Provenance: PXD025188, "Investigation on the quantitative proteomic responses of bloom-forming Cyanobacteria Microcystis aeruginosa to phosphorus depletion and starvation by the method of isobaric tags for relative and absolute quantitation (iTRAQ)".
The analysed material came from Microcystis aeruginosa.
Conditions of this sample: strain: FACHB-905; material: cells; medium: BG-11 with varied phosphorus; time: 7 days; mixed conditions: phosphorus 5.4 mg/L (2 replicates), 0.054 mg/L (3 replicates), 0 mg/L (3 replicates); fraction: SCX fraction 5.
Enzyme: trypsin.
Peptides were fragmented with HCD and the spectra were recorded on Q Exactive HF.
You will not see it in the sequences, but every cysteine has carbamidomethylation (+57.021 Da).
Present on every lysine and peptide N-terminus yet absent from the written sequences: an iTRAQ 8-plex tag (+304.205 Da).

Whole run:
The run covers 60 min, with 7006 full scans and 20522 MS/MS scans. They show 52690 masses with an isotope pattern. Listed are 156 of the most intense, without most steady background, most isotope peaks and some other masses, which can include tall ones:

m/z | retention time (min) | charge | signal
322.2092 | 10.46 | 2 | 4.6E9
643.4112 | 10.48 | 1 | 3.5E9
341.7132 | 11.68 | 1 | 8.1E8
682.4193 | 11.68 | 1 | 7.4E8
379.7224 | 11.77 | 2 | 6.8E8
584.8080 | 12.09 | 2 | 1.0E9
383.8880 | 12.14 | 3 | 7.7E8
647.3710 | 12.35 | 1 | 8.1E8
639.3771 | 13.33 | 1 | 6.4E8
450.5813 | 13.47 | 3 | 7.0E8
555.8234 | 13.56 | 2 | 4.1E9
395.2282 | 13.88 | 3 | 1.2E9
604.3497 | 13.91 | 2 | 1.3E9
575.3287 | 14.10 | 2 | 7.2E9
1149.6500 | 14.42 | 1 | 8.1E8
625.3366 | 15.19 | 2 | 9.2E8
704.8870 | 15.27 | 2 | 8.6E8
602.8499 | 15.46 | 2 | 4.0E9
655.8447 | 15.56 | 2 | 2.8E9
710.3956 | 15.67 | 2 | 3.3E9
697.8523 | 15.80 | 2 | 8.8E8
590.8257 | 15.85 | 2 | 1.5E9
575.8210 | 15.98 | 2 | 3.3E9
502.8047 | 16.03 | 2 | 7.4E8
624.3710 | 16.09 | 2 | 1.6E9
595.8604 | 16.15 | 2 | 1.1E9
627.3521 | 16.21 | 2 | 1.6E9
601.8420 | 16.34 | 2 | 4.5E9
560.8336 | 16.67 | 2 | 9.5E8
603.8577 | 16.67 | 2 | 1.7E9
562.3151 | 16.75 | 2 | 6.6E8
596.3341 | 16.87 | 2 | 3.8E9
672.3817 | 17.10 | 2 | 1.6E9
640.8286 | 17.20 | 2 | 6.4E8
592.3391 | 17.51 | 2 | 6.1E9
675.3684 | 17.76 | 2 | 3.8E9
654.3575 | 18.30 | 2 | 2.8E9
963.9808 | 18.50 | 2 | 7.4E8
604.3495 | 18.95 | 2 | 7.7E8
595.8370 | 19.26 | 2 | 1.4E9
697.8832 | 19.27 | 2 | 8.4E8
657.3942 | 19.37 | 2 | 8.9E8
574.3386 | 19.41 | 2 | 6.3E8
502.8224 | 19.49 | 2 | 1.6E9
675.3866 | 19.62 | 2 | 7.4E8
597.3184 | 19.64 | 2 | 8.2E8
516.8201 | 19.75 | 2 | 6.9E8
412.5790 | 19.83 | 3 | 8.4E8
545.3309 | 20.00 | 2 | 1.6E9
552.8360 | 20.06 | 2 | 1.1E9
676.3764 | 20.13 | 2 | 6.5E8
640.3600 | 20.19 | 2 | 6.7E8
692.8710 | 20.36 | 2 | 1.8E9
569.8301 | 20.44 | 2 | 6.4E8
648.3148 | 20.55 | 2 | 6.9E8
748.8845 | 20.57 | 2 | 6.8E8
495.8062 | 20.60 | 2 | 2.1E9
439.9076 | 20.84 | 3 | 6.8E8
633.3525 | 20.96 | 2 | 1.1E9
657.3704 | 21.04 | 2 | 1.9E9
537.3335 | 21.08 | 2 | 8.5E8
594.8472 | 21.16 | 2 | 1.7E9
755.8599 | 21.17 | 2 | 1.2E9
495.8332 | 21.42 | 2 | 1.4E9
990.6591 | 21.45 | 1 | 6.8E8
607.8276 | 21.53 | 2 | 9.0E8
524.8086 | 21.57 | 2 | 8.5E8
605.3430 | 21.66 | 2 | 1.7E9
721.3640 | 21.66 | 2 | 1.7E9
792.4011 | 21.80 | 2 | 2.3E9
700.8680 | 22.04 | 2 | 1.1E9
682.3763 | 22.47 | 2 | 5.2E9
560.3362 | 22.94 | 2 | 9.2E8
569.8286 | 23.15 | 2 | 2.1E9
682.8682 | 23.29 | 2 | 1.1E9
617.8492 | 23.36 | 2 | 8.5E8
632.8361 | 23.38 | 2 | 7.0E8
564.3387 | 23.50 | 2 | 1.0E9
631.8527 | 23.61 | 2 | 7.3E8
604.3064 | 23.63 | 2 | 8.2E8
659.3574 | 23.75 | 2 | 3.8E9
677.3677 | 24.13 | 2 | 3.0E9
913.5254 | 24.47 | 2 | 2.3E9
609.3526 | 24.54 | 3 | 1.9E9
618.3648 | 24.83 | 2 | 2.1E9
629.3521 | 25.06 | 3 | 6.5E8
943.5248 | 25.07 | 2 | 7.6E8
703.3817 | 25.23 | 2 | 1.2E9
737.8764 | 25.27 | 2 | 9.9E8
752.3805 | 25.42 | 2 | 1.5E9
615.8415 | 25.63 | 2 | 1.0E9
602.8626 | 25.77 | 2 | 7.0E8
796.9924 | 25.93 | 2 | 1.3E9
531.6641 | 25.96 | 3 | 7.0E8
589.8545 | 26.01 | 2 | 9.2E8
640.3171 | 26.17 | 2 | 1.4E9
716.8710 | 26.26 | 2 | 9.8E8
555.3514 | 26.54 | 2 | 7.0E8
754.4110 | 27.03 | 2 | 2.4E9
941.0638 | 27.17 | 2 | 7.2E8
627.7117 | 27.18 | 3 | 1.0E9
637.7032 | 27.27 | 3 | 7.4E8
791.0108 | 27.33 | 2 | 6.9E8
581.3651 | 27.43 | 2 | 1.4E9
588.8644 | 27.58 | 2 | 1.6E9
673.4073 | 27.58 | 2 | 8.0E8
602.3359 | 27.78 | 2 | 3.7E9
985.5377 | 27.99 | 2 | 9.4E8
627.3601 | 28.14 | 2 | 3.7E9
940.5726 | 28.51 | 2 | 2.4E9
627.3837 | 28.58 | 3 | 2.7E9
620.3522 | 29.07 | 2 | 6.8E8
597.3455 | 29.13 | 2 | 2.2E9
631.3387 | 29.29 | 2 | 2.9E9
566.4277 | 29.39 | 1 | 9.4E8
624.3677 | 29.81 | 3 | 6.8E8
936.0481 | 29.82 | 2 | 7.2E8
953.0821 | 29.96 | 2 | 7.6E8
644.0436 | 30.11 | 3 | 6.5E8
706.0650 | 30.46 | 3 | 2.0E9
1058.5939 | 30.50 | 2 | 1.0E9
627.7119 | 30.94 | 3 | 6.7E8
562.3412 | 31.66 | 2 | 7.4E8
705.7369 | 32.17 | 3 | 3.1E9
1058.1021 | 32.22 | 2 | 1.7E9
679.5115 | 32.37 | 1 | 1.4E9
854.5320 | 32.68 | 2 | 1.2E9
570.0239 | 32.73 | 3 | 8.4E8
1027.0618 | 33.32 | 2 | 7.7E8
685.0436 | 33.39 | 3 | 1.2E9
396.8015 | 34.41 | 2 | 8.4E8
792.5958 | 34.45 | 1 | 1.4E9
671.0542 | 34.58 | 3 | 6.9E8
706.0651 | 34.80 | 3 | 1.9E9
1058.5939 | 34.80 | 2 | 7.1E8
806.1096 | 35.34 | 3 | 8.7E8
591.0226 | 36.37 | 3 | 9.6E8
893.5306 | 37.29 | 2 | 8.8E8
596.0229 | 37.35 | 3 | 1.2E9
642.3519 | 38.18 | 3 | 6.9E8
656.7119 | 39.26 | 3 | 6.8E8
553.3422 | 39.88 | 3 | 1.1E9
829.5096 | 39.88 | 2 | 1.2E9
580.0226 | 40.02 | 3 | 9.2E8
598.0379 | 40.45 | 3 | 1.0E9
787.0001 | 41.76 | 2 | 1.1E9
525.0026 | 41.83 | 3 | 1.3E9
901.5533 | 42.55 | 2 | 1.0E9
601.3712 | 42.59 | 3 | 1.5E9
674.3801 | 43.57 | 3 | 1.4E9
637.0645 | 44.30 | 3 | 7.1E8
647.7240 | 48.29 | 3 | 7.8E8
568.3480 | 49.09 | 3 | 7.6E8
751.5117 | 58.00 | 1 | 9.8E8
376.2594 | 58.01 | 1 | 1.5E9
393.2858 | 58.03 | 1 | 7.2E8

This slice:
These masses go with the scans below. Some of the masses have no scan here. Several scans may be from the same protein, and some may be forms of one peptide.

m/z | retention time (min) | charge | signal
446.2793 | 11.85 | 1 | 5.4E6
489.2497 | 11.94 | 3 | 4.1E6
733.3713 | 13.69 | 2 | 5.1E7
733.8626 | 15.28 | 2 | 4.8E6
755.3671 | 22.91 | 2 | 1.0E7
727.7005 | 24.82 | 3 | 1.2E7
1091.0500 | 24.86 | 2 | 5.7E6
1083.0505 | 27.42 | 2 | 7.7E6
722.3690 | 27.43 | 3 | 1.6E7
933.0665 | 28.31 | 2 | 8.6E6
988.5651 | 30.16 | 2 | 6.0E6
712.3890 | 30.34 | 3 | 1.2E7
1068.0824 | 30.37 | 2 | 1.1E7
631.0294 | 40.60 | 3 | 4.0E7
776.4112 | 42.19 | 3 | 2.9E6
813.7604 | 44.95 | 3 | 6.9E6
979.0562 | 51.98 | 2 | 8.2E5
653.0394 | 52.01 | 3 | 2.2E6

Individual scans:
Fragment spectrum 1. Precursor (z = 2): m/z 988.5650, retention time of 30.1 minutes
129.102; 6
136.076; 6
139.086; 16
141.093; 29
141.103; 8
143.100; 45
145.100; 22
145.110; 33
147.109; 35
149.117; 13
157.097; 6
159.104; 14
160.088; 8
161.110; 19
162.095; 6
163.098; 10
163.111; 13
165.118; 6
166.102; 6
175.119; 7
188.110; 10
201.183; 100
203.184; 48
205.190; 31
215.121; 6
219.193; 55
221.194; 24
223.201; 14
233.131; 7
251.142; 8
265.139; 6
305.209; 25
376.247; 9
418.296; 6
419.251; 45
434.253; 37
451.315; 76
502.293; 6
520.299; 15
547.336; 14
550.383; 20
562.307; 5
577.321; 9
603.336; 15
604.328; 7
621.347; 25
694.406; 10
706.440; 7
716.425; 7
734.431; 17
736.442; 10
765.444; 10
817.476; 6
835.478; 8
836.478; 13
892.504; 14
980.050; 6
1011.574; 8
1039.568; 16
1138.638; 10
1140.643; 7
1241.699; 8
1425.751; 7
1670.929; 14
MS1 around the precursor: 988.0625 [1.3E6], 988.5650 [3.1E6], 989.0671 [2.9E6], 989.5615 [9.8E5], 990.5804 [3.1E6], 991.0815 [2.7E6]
Potential peptides:
1) NTTITGFVTGEVK isolated at M+1 [25%]
Protein: Glycosyl transferase group 1 (MAE_17770, B0JWB9), if the peptide is right
Peak labels: 451.315: y1, 419.251: b1, 621.347: b3, 305.209: whole tag, 550.383: y2, 734.431: b4, 1039.568: b7, 603.336: b3-H2O, 520.299: b2, 892.504: b6, 836.478: b5 M+1, 1138.638: b8, 736.442: y4, 1011.574: a7, 835.478: b5, 1241.699: y9, 706.440: a4, 1140.643: y8, 716.425: b4-H2O, 604.328: b3-NH3, 1425.751: b11, 817.476: b5-H2O, 502.293: b2-H2O, 562.307: y8-NH3²⁺

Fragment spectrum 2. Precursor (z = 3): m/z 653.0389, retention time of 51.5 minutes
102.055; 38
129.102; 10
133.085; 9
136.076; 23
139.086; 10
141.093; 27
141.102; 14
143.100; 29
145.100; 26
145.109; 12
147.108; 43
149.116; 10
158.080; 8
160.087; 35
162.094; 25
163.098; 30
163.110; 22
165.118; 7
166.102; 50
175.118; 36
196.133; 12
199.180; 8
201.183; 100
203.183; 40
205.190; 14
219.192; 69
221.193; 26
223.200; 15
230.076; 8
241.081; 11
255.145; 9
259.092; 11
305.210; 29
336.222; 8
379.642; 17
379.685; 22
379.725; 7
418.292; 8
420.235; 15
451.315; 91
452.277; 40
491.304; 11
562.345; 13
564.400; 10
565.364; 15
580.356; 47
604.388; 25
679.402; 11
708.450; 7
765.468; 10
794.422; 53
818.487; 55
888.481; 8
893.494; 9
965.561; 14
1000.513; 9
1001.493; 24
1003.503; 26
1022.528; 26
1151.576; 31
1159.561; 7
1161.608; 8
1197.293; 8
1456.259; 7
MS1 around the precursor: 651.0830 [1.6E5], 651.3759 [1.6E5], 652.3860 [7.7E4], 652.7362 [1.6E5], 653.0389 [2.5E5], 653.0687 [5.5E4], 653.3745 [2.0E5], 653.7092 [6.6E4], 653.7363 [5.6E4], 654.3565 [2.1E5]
Potential peptides:
1) FINDVEELLEK [99%]
Protein: Radical SAM core domain-containing protein (MAE_11090, B0JSN7)
Peak labels: 451.315: y1, 794.422: b4, 580.356: y2, 452.277: b1, 102.055: imm. E, 1151.576: b7, 305.210: whole tag, 1022.528: b6, 565.364: b2, 562.345: y2-H2O, 679.402: b3, 893.494: b5

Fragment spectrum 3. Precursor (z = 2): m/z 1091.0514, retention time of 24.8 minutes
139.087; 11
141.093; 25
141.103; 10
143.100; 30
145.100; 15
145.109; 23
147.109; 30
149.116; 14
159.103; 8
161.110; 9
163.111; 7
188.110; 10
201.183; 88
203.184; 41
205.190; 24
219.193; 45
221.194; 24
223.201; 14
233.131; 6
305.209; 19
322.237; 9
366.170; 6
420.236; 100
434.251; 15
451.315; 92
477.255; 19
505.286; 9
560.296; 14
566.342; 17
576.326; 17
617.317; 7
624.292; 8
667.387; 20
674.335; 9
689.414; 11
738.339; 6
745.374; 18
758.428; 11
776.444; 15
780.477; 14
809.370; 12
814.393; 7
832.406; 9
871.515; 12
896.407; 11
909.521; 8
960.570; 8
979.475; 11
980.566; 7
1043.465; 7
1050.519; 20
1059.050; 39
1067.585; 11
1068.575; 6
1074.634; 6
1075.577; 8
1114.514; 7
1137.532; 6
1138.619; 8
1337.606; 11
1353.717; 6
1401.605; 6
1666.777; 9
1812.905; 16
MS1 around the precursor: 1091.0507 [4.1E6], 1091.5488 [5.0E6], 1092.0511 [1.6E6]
Potential peptides:
1) DGM(ox)GGASFASAELTDK [99%]
Protein: Phosphoribosylformylglycinamidine synthase subunit PurL (purL, B0JV28)
Peak labels: 420.236: b1, 451.315: y1, 1059.050: p-CH4SO²⁺, 667.387: y3, 305.209: whole tag, 477.255: b2, 745.374: b6-CH4SO, 566.342: y2, 560.296: b3-CH4SO, 780.477: y4, 809.370: b6, 979.475: b8-CH4SO, 1067.585: y7, 896.407: b7, 674.335: b5-CH4SO, 1666.777: b15-CH4SO, 832.406: b7-CH4SO, 624.292: b3, 909.521: y5, 1138.619: y8, 980.566: y6, 1114.514: b9, 617.317: b4-CH4SO, 1043.465: b8, 1401.605: b12, 738.339: b5

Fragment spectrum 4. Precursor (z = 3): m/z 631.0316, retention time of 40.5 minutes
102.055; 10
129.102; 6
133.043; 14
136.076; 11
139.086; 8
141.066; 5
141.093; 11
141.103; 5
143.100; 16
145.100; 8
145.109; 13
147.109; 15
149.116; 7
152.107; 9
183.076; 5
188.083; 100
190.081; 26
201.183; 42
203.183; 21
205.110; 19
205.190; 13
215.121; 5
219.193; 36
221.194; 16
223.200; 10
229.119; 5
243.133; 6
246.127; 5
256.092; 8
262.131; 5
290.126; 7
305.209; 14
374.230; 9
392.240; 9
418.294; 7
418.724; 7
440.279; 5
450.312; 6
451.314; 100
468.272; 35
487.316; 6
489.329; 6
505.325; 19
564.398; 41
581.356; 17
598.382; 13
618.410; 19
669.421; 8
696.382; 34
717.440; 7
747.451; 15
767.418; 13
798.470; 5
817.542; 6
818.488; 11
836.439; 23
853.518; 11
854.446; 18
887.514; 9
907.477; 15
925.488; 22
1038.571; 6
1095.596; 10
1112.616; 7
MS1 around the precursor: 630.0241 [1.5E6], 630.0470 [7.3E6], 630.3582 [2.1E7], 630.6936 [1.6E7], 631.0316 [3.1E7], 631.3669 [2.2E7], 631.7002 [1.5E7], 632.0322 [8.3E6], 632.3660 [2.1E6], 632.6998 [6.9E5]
Potential peptides:
1) SLIEACLEAFK isolated at M+2 [99%]
Protein: Phosphoribosylformylglycinamidine synthase subunit PurL (purL, B0JV28)
Peak labels: 451.314: y1, 505.325: b2, 618.410: b3, 581.356: y2-NH3, 747.451: b4, 305.209: whole tag, 133.043: imm. C(cam), 598.382: y2, 818.488: b5, 102.055: imm. E, 392.240: b1, 669.421: y3, 487.316: b2-H2O

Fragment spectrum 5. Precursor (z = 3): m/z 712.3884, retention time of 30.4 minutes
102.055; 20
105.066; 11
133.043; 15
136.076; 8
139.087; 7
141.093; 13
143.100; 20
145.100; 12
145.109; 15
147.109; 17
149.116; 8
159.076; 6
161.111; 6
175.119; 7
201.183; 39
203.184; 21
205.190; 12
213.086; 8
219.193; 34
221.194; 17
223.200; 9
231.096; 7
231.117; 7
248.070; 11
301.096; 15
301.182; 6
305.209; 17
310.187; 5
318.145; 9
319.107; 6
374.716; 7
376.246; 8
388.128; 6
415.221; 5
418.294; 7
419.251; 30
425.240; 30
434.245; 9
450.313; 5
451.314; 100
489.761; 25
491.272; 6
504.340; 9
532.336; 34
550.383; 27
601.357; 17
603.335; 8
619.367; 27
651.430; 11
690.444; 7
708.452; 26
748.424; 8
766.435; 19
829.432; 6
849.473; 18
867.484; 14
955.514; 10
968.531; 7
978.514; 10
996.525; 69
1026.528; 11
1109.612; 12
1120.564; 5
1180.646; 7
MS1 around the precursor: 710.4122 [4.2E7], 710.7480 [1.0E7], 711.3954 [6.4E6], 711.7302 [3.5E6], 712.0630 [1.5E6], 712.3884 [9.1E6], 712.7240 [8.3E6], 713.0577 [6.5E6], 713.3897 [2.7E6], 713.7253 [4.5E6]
Potential peptides:
1) NLSFTEIASCGTVK [99%]
Protein: McnG protein (mcnG, B0JJX5)
Peak labels: 451.314: y1, 996.525: b6, 532.336: b2, 419.251: b1, 619.367: b3, 550.383: y2, 708.452: y4, 102.055: imm. E, 766.435: b4, 849.473: b5-H2O, 305.209: whole tag, 601.357: b3-H2O, 301.096: internal-ASC-H2O, 133.043: imm. C(cam), 867.484: b5, 1109.612: b7, 248.070: internal-SC, 651.430: y3, 955.514: y6, 978.514: b6-H2O, 504.340: a2, 213.086: internal-TE-H2O, 748.424: b4-H2O, 968.531: a6, 231.096: internal-TE, 690.444: y4-H2O, 1180.646: b8, 319.107: internal-ASC, 159.076: internal-AS

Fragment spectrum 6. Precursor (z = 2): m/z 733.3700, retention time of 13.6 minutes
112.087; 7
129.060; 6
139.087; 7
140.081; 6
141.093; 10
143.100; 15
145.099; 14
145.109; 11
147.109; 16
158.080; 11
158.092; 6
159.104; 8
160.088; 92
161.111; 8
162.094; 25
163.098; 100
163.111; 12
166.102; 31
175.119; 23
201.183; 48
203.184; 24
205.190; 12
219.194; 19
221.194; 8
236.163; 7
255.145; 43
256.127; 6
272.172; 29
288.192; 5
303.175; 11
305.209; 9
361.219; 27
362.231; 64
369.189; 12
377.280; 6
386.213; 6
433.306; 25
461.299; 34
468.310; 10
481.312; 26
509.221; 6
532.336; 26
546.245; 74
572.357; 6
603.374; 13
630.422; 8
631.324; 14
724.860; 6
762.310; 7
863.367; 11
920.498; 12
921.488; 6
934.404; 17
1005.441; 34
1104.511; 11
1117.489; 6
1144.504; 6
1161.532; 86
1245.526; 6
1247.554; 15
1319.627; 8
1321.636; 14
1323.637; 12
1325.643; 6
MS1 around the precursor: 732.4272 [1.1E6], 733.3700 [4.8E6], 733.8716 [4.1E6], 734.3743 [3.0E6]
Potential peptides:
1) GVAATTDCNPR [99%]
Protein: Phosphoribosylformylglycinamidine synthase subunit PurL (purL, B0JV28)
Peak labels: 546.245: y4, 362.231: b1, 255.145: y2-NH3, 461.299: b2, 1005.441: y9, 272.172: y2, 532.336: b3, 433.306: a2, 175.119: y1, 934.404: y8, 603.374: b4, 369.189: y3-NH3, 920.498: b7, 863.367: y7, 1104.511: y10, 112.087: imm. R-NH3, 158.092: y1-NH3, 724.860: p-NH3²⁺, 386.213: y3

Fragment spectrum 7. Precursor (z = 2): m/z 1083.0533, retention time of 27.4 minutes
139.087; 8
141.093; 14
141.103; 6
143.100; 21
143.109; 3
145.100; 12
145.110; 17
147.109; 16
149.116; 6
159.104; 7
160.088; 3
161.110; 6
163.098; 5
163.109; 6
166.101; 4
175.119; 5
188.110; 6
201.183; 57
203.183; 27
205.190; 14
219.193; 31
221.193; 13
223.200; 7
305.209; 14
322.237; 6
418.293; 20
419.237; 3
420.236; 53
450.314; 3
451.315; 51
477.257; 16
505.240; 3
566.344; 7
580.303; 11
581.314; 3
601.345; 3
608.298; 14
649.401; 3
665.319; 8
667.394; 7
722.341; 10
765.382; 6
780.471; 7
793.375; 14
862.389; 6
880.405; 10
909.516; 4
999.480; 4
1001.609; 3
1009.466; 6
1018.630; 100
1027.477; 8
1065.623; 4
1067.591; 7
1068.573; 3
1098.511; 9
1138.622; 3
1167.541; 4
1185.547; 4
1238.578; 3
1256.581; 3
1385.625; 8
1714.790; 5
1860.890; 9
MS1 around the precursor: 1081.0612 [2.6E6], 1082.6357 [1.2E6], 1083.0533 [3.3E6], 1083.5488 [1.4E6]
Compared with scan 3, this peptide measures about 16.00 Da lighter. Recurring here: scan 3's b2, y1, y2, y3, y4, y5, y7 and y8. Moved by the same mass: scan 3's b3 to 608.298, b5 to 722.341, b6 to 793.375, b7 to 880.405, b8 to 1027.477.
Potential peptides:
1) DGMGGASFASAELTDK [99%]
Protein: Phosphoribosylformylglycinamidine synthase subunit PurL (purL, B0JV28)
Peak labels: 420.236: b1, 451.315: y1, 477.257: b2, 608.298: b3, 793.375: b6, 305.209: whole tag, 580.303: a3, 722.341: b5, 880.405: b7, 1098.511: b9, 1385.625: b12, 1027.477: b8, 665.319: b4, 566.344: y2, 667.394: y3, 780.471: y4, 1067.591: y7, 765.382: a6, 862.389: b7-H2O, 1009.466: b8-H2O, 1714.790: b15, 909.516: y5, 999.480: a8, 1167.541: b10-H2O, 1185.547: b10, 1256.581: b11, 1238.578: b11-H2O, 1138.622: y8

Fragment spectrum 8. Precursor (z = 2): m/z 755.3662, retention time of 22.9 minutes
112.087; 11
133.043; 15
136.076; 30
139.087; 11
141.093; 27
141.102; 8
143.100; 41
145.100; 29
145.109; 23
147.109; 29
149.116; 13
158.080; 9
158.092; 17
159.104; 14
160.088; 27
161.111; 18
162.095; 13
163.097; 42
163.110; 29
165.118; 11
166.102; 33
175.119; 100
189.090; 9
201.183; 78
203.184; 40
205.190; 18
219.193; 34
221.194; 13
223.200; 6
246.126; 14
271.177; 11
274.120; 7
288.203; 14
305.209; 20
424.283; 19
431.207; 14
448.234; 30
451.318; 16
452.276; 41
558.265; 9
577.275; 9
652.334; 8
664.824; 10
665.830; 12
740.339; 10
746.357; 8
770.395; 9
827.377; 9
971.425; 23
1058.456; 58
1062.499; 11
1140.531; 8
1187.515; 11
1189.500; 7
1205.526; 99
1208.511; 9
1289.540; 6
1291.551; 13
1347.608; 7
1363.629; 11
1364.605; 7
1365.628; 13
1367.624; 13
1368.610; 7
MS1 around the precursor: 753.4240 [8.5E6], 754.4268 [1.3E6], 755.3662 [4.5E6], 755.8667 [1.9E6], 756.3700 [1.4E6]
Potential peptides:
1) FSGSSYECIR [99%]
Protein: McnG protein (mcnG, B0JJX5)
Peak labels: 175.119: y1, 1058.456: y9, 452.276: b1, 136.076: imm. Y, 448.234: y3, 971.425: y8, 424.283: a1, 158.092: y1-NH3, 133.043: imm. C(cam), 431.207: y3-NH3, 288.203: y2, 271.177: y2-NH3, 112.087: imm. R-NH3, 1062.499: b7, 740.339: y5, 827.377: y6, 577.275: y4, 770.395: b5, 746.357: p-H2O²⁺

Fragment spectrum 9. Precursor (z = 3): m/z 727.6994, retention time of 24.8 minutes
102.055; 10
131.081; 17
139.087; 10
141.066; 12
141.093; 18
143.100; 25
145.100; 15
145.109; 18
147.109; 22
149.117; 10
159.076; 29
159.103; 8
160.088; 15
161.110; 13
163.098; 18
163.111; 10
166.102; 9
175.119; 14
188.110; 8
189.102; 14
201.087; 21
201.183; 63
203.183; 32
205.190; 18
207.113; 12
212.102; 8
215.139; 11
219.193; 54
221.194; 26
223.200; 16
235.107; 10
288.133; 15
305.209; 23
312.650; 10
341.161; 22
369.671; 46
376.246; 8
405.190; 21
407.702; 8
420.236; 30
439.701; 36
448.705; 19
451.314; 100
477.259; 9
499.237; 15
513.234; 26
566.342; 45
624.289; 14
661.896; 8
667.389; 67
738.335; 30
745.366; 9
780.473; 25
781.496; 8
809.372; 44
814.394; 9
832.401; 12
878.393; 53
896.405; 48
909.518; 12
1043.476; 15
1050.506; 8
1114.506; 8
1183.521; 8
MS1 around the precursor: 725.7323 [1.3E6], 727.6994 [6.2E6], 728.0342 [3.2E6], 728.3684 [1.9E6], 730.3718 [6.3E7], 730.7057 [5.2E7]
The same neutral mass as scan 3, at another charge and at about the same time. The peaks in common include scan 3's b7, b8, b9, y1, y2, y3, y4 and y5.
Potential peptides:
1) DGM(ox)GGASFASAELTDK [99%]
Protein: Phosphoribosylformylglycinamidine synthase subunit PurL (purL, B0JV28)
Peak labels: 451.314: y1, 667.389: y3, 878.393: b7-H2O, 896.405: b7, 566.342: y2, 809.372: b6, 420.236: b1, 738.335: b5, 780.473: y4, 305.209: whole tag, 1043.476: b8, 624.289: b3, 909.518: y5, 832.401: b7-CH4SO, 102.055: imm. E, 477.259: b2, 1114.506: b9, 1050.506: b9-CH4SO, 1183.521: b10-H2O

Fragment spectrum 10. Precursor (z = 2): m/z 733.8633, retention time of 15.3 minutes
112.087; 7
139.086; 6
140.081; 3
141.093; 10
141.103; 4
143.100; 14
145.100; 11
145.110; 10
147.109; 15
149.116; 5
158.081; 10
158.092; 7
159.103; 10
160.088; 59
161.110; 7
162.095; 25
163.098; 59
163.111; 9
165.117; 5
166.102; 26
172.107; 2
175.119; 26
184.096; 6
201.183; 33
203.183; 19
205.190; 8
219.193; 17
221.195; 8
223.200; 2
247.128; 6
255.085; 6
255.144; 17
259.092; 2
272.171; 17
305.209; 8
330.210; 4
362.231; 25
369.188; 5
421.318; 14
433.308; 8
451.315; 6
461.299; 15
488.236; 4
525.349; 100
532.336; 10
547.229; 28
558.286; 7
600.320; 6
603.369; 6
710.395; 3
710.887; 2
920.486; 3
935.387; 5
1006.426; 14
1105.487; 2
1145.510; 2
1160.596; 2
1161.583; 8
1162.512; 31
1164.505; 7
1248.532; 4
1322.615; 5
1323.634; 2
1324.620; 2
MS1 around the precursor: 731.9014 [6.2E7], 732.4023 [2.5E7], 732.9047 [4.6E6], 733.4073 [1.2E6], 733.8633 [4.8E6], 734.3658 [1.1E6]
Against scan 6, the neutral mass is about 0.99 Da heavier. Shared peaks include that scan's b1, b2, b3, b4, b7, y1 and y2. Moved by the same mass: scan 6's y4 to 547.229, y8 to 935.387, y9 to 1006.426, y10 to 1105.487.
Potential peptides:
1) GVAATTDCN(deam)PR [98%]
Protein: Phosphoribosylformylglycinamidine synthase subunit PurL (purL, B0JV28)
Peak labels: 547.229: y4, 175.119: y1, 362.231: b1, 255.144: y2-NH3, 272.171: y2, 461.299: b2, 1006.426: y9, 532.336: b3, 305.209: whole tag, 433.308: a2, 158.092: y1-NH3, 112.087: imm. R-NH3, 603.369: b4, 935.387: y8, 369.188: y3-H2O, 920.486: b7, 1105.487: y10

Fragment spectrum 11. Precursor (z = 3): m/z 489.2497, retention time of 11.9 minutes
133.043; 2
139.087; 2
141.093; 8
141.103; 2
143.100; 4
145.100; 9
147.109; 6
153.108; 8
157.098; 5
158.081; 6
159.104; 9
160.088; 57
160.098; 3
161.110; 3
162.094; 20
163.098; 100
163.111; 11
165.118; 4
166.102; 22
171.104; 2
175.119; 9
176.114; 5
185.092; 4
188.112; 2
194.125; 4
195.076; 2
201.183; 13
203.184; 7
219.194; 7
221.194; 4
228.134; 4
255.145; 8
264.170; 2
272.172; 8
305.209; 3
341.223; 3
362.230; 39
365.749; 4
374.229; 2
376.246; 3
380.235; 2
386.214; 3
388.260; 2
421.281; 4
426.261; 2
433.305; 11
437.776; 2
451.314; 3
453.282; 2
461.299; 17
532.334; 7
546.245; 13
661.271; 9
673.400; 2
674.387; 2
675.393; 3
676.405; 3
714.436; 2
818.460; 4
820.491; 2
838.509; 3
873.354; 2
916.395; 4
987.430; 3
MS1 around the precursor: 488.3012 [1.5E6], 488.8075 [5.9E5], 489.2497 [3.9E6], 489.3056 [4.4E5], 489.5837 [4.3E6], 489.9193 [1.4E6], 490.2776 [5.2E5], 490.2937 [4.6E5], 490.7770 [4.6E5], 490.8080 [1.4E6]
The same neutral mass as scan 6, at another charge, but 2 min earlier. The peaks in common include scan 6's b1, b2, b3, y1, y2, y3 and y4.
Potential peptides:
1) GVAATTDCNPR [99%]
Protein: Phosphoribosylformylglycinamidine synthase subunit PurL (purL, B0JV28)
Peak labels: 362.230: b1, 461.299: b2, 546.245: y4, 433.305: a2, 661.271: y5, 175.119: y1, 272.172: y2, 255.145: y2-NH3, 532.334: b3, 916.395: y8-H2O, 987.430: y9-H2O, 386.214: y3, 133.043: imm. C(cam)

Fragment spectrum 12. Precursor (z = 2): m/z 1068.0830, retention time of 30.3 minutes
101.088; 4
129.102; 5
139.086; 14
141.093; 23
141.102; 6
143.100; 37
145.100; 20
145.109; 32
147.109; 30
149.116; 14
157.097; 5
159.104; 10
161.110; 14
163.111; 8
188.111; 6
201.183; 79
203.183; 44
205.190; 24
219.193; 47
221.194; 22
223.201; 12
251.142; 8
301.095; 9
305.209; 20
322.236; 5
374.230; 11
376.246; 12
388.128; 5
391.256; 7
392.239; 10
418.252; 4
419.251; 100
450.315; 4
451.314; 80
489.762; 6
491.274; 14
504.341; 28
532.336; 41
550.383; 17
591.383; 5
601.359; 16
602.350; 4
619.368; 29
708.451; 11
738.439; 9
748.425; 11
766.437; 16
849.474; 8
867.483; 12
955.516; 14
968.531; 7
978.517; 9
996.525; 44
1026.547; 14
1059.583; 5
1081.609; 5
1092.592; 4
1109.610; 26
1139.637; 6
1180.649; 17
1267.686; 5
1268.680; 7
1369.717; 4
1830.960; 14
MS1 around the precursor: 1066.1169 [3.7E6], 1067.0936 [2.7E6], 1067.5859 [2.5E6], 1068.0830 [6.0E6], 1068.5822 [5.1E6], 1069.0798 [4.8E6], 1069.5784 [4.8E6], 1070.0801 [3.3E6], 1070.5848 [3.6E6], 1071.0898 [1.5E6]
The same neutral mass as scan 5, in a different charge state and at about the same time. Recurring here: that scan's b5, b6, b7, b8, y1, y2, y4 and y6.
Potential peptides:
1) NLSFTEIASCGTVK [99%]
Protein: McnG protein (mcnG, B0JJX5)
Peak labels: 419.251: b1, 451.314: y1, 996.525: b6, 532.336: b2, 619.368: b3, 504.341: a2, 1109.610: b7, 305.209: whole tag, 1180.649: b8, 550.383: y2, 766.437: b4, 601.359: b3-H2O, 1026.547: y7, 955.516: y6, 867.483: b5, 748.425: b4-H2O, 708.451: y4, 978.517: b6-H2O, 738.439: a4, 849.474: b5-H2O, 391.256: a1, 968.531: a6, 1268.680: y9, 1139.637: y8, 1081.609: a7, 1059.583: p-NH3²⁺, 1267.686: b9, 591.383: a3, 1369.717: y10, 1092.592: b7-NH3, 602.350: b3-NH3

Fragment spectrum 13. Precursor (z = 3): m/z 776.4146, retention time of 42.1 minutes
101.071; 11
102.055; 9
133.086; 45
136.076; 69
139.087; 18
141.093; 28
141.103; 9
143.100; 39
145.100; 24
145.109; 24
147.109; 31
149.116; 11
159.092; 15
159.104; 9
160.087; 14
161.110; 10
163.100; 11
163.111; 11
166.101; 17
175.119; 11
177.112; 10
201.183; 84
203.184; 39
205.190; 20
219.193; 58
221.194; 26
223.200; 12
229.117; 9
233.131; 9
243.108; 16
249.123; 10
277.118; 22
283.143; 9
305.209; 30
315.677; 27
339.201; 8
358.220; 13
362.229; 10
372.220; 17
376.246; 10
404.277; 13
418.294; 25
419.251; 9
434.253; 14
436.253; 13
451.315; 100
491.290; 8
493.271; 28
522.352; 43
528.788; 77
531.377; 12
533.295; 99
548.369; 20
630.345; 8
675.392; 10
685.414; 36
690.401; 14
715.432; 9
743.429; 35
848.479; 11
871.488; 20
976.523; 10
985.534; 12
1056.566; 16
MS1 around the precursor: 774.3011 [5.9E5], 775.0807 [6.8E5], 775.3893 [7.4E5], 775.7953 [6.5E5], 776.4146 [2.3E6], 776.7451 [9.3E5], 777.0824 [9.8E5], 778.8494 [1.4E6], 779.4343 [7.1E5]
Potential peptides:
1) GGNPLQNAFEFYYAK [99%]
Protein: Radical SAM core domain-containing protein (MAE_11090, B0JSN7)
Peak labels: 451.315: y1, 533.295: b3, 136.076: imm. Y, 522.352: y2, 685.414: y3, 743.429: b5, 305.209: whole tag, 871.488: b6, 1056.566: b8, 985.534: b7, 848.479: y4, 101.071: imm. Q, 362.229: b1, 715.432: a5, 102.055: imm. E, 419.251: b2, 339.201: internal-PLQ, 630.345: b4

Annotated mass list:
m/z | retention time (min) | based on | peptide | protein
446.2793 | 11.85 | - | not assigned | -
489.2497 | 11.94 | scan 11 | GVAATTDCNPR | purL
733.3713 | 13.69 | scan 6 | GVAATTDCNPR | purL
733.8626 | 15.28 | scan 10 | GVAATTDCN(deam)PR | purL
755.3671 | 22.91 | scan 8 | FSGSSYECIR | mcnG
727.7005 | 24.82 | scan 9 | DGM(ox)GGASFASAELTDK | purL
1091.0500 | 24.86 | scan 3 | DGM(ox)GGASFASAELTDK | purL
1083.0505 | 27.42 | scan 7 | DGMGGASFASAELTDK | purL
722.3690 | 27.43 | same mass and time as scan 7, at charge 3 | DGMGGASFASAELTDK | purL
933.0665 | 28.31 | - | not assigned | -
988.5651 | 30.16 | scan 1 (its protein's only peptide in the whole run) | NTTITGFVTGEVK isolated at M+1 (only a guess) | Glycosyl transferase group 1 (B0JWB9), if the peptide is right (rests on one peptide)
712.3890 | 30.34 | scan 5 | NLSFTEIASCGTVK | mcnG
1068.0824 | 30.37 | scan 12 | NLSFTEIASCGTVK | mcnG
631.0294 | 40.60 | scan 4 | SLIEACLEAFK isolated at M+2 | purL
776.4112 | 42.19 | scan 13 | GGNPLQNAFEFYYAK | Radical SAM core domain-containing protein (B0JSN7)
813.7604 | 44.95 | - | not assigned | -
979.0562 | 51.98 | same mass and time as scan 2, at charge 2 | FINDVEELLEK | Radical SAM core domain-containing protein (B0JSN7)
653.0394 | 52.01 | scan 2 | FINDVEELLEK | Radical SAM core domain-containing protein (B0JSN7)

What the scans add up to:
- Scans 2 and 13: 2 peptides of Radical SAM core domain-containing protein (MAE_11090, B0JSN7). These scans cover residues 86-100 and 302-312 of its 526 residues.
- Scans 3, 4, 6, 7, 9, 10 and 11: 3 peptides of Phosphoribosylformylglycinamidine synthase subunit PurL (purL, B0JV28). These scans cover residues 213-228, 246-256 and 460-470 of its 756 residues.
- Scans 5, 8 and 12: 2 peptides of McnG protein (mcnG, B0JJX5). These scans cover residues 131-144 and 178-187 of its 389 residues.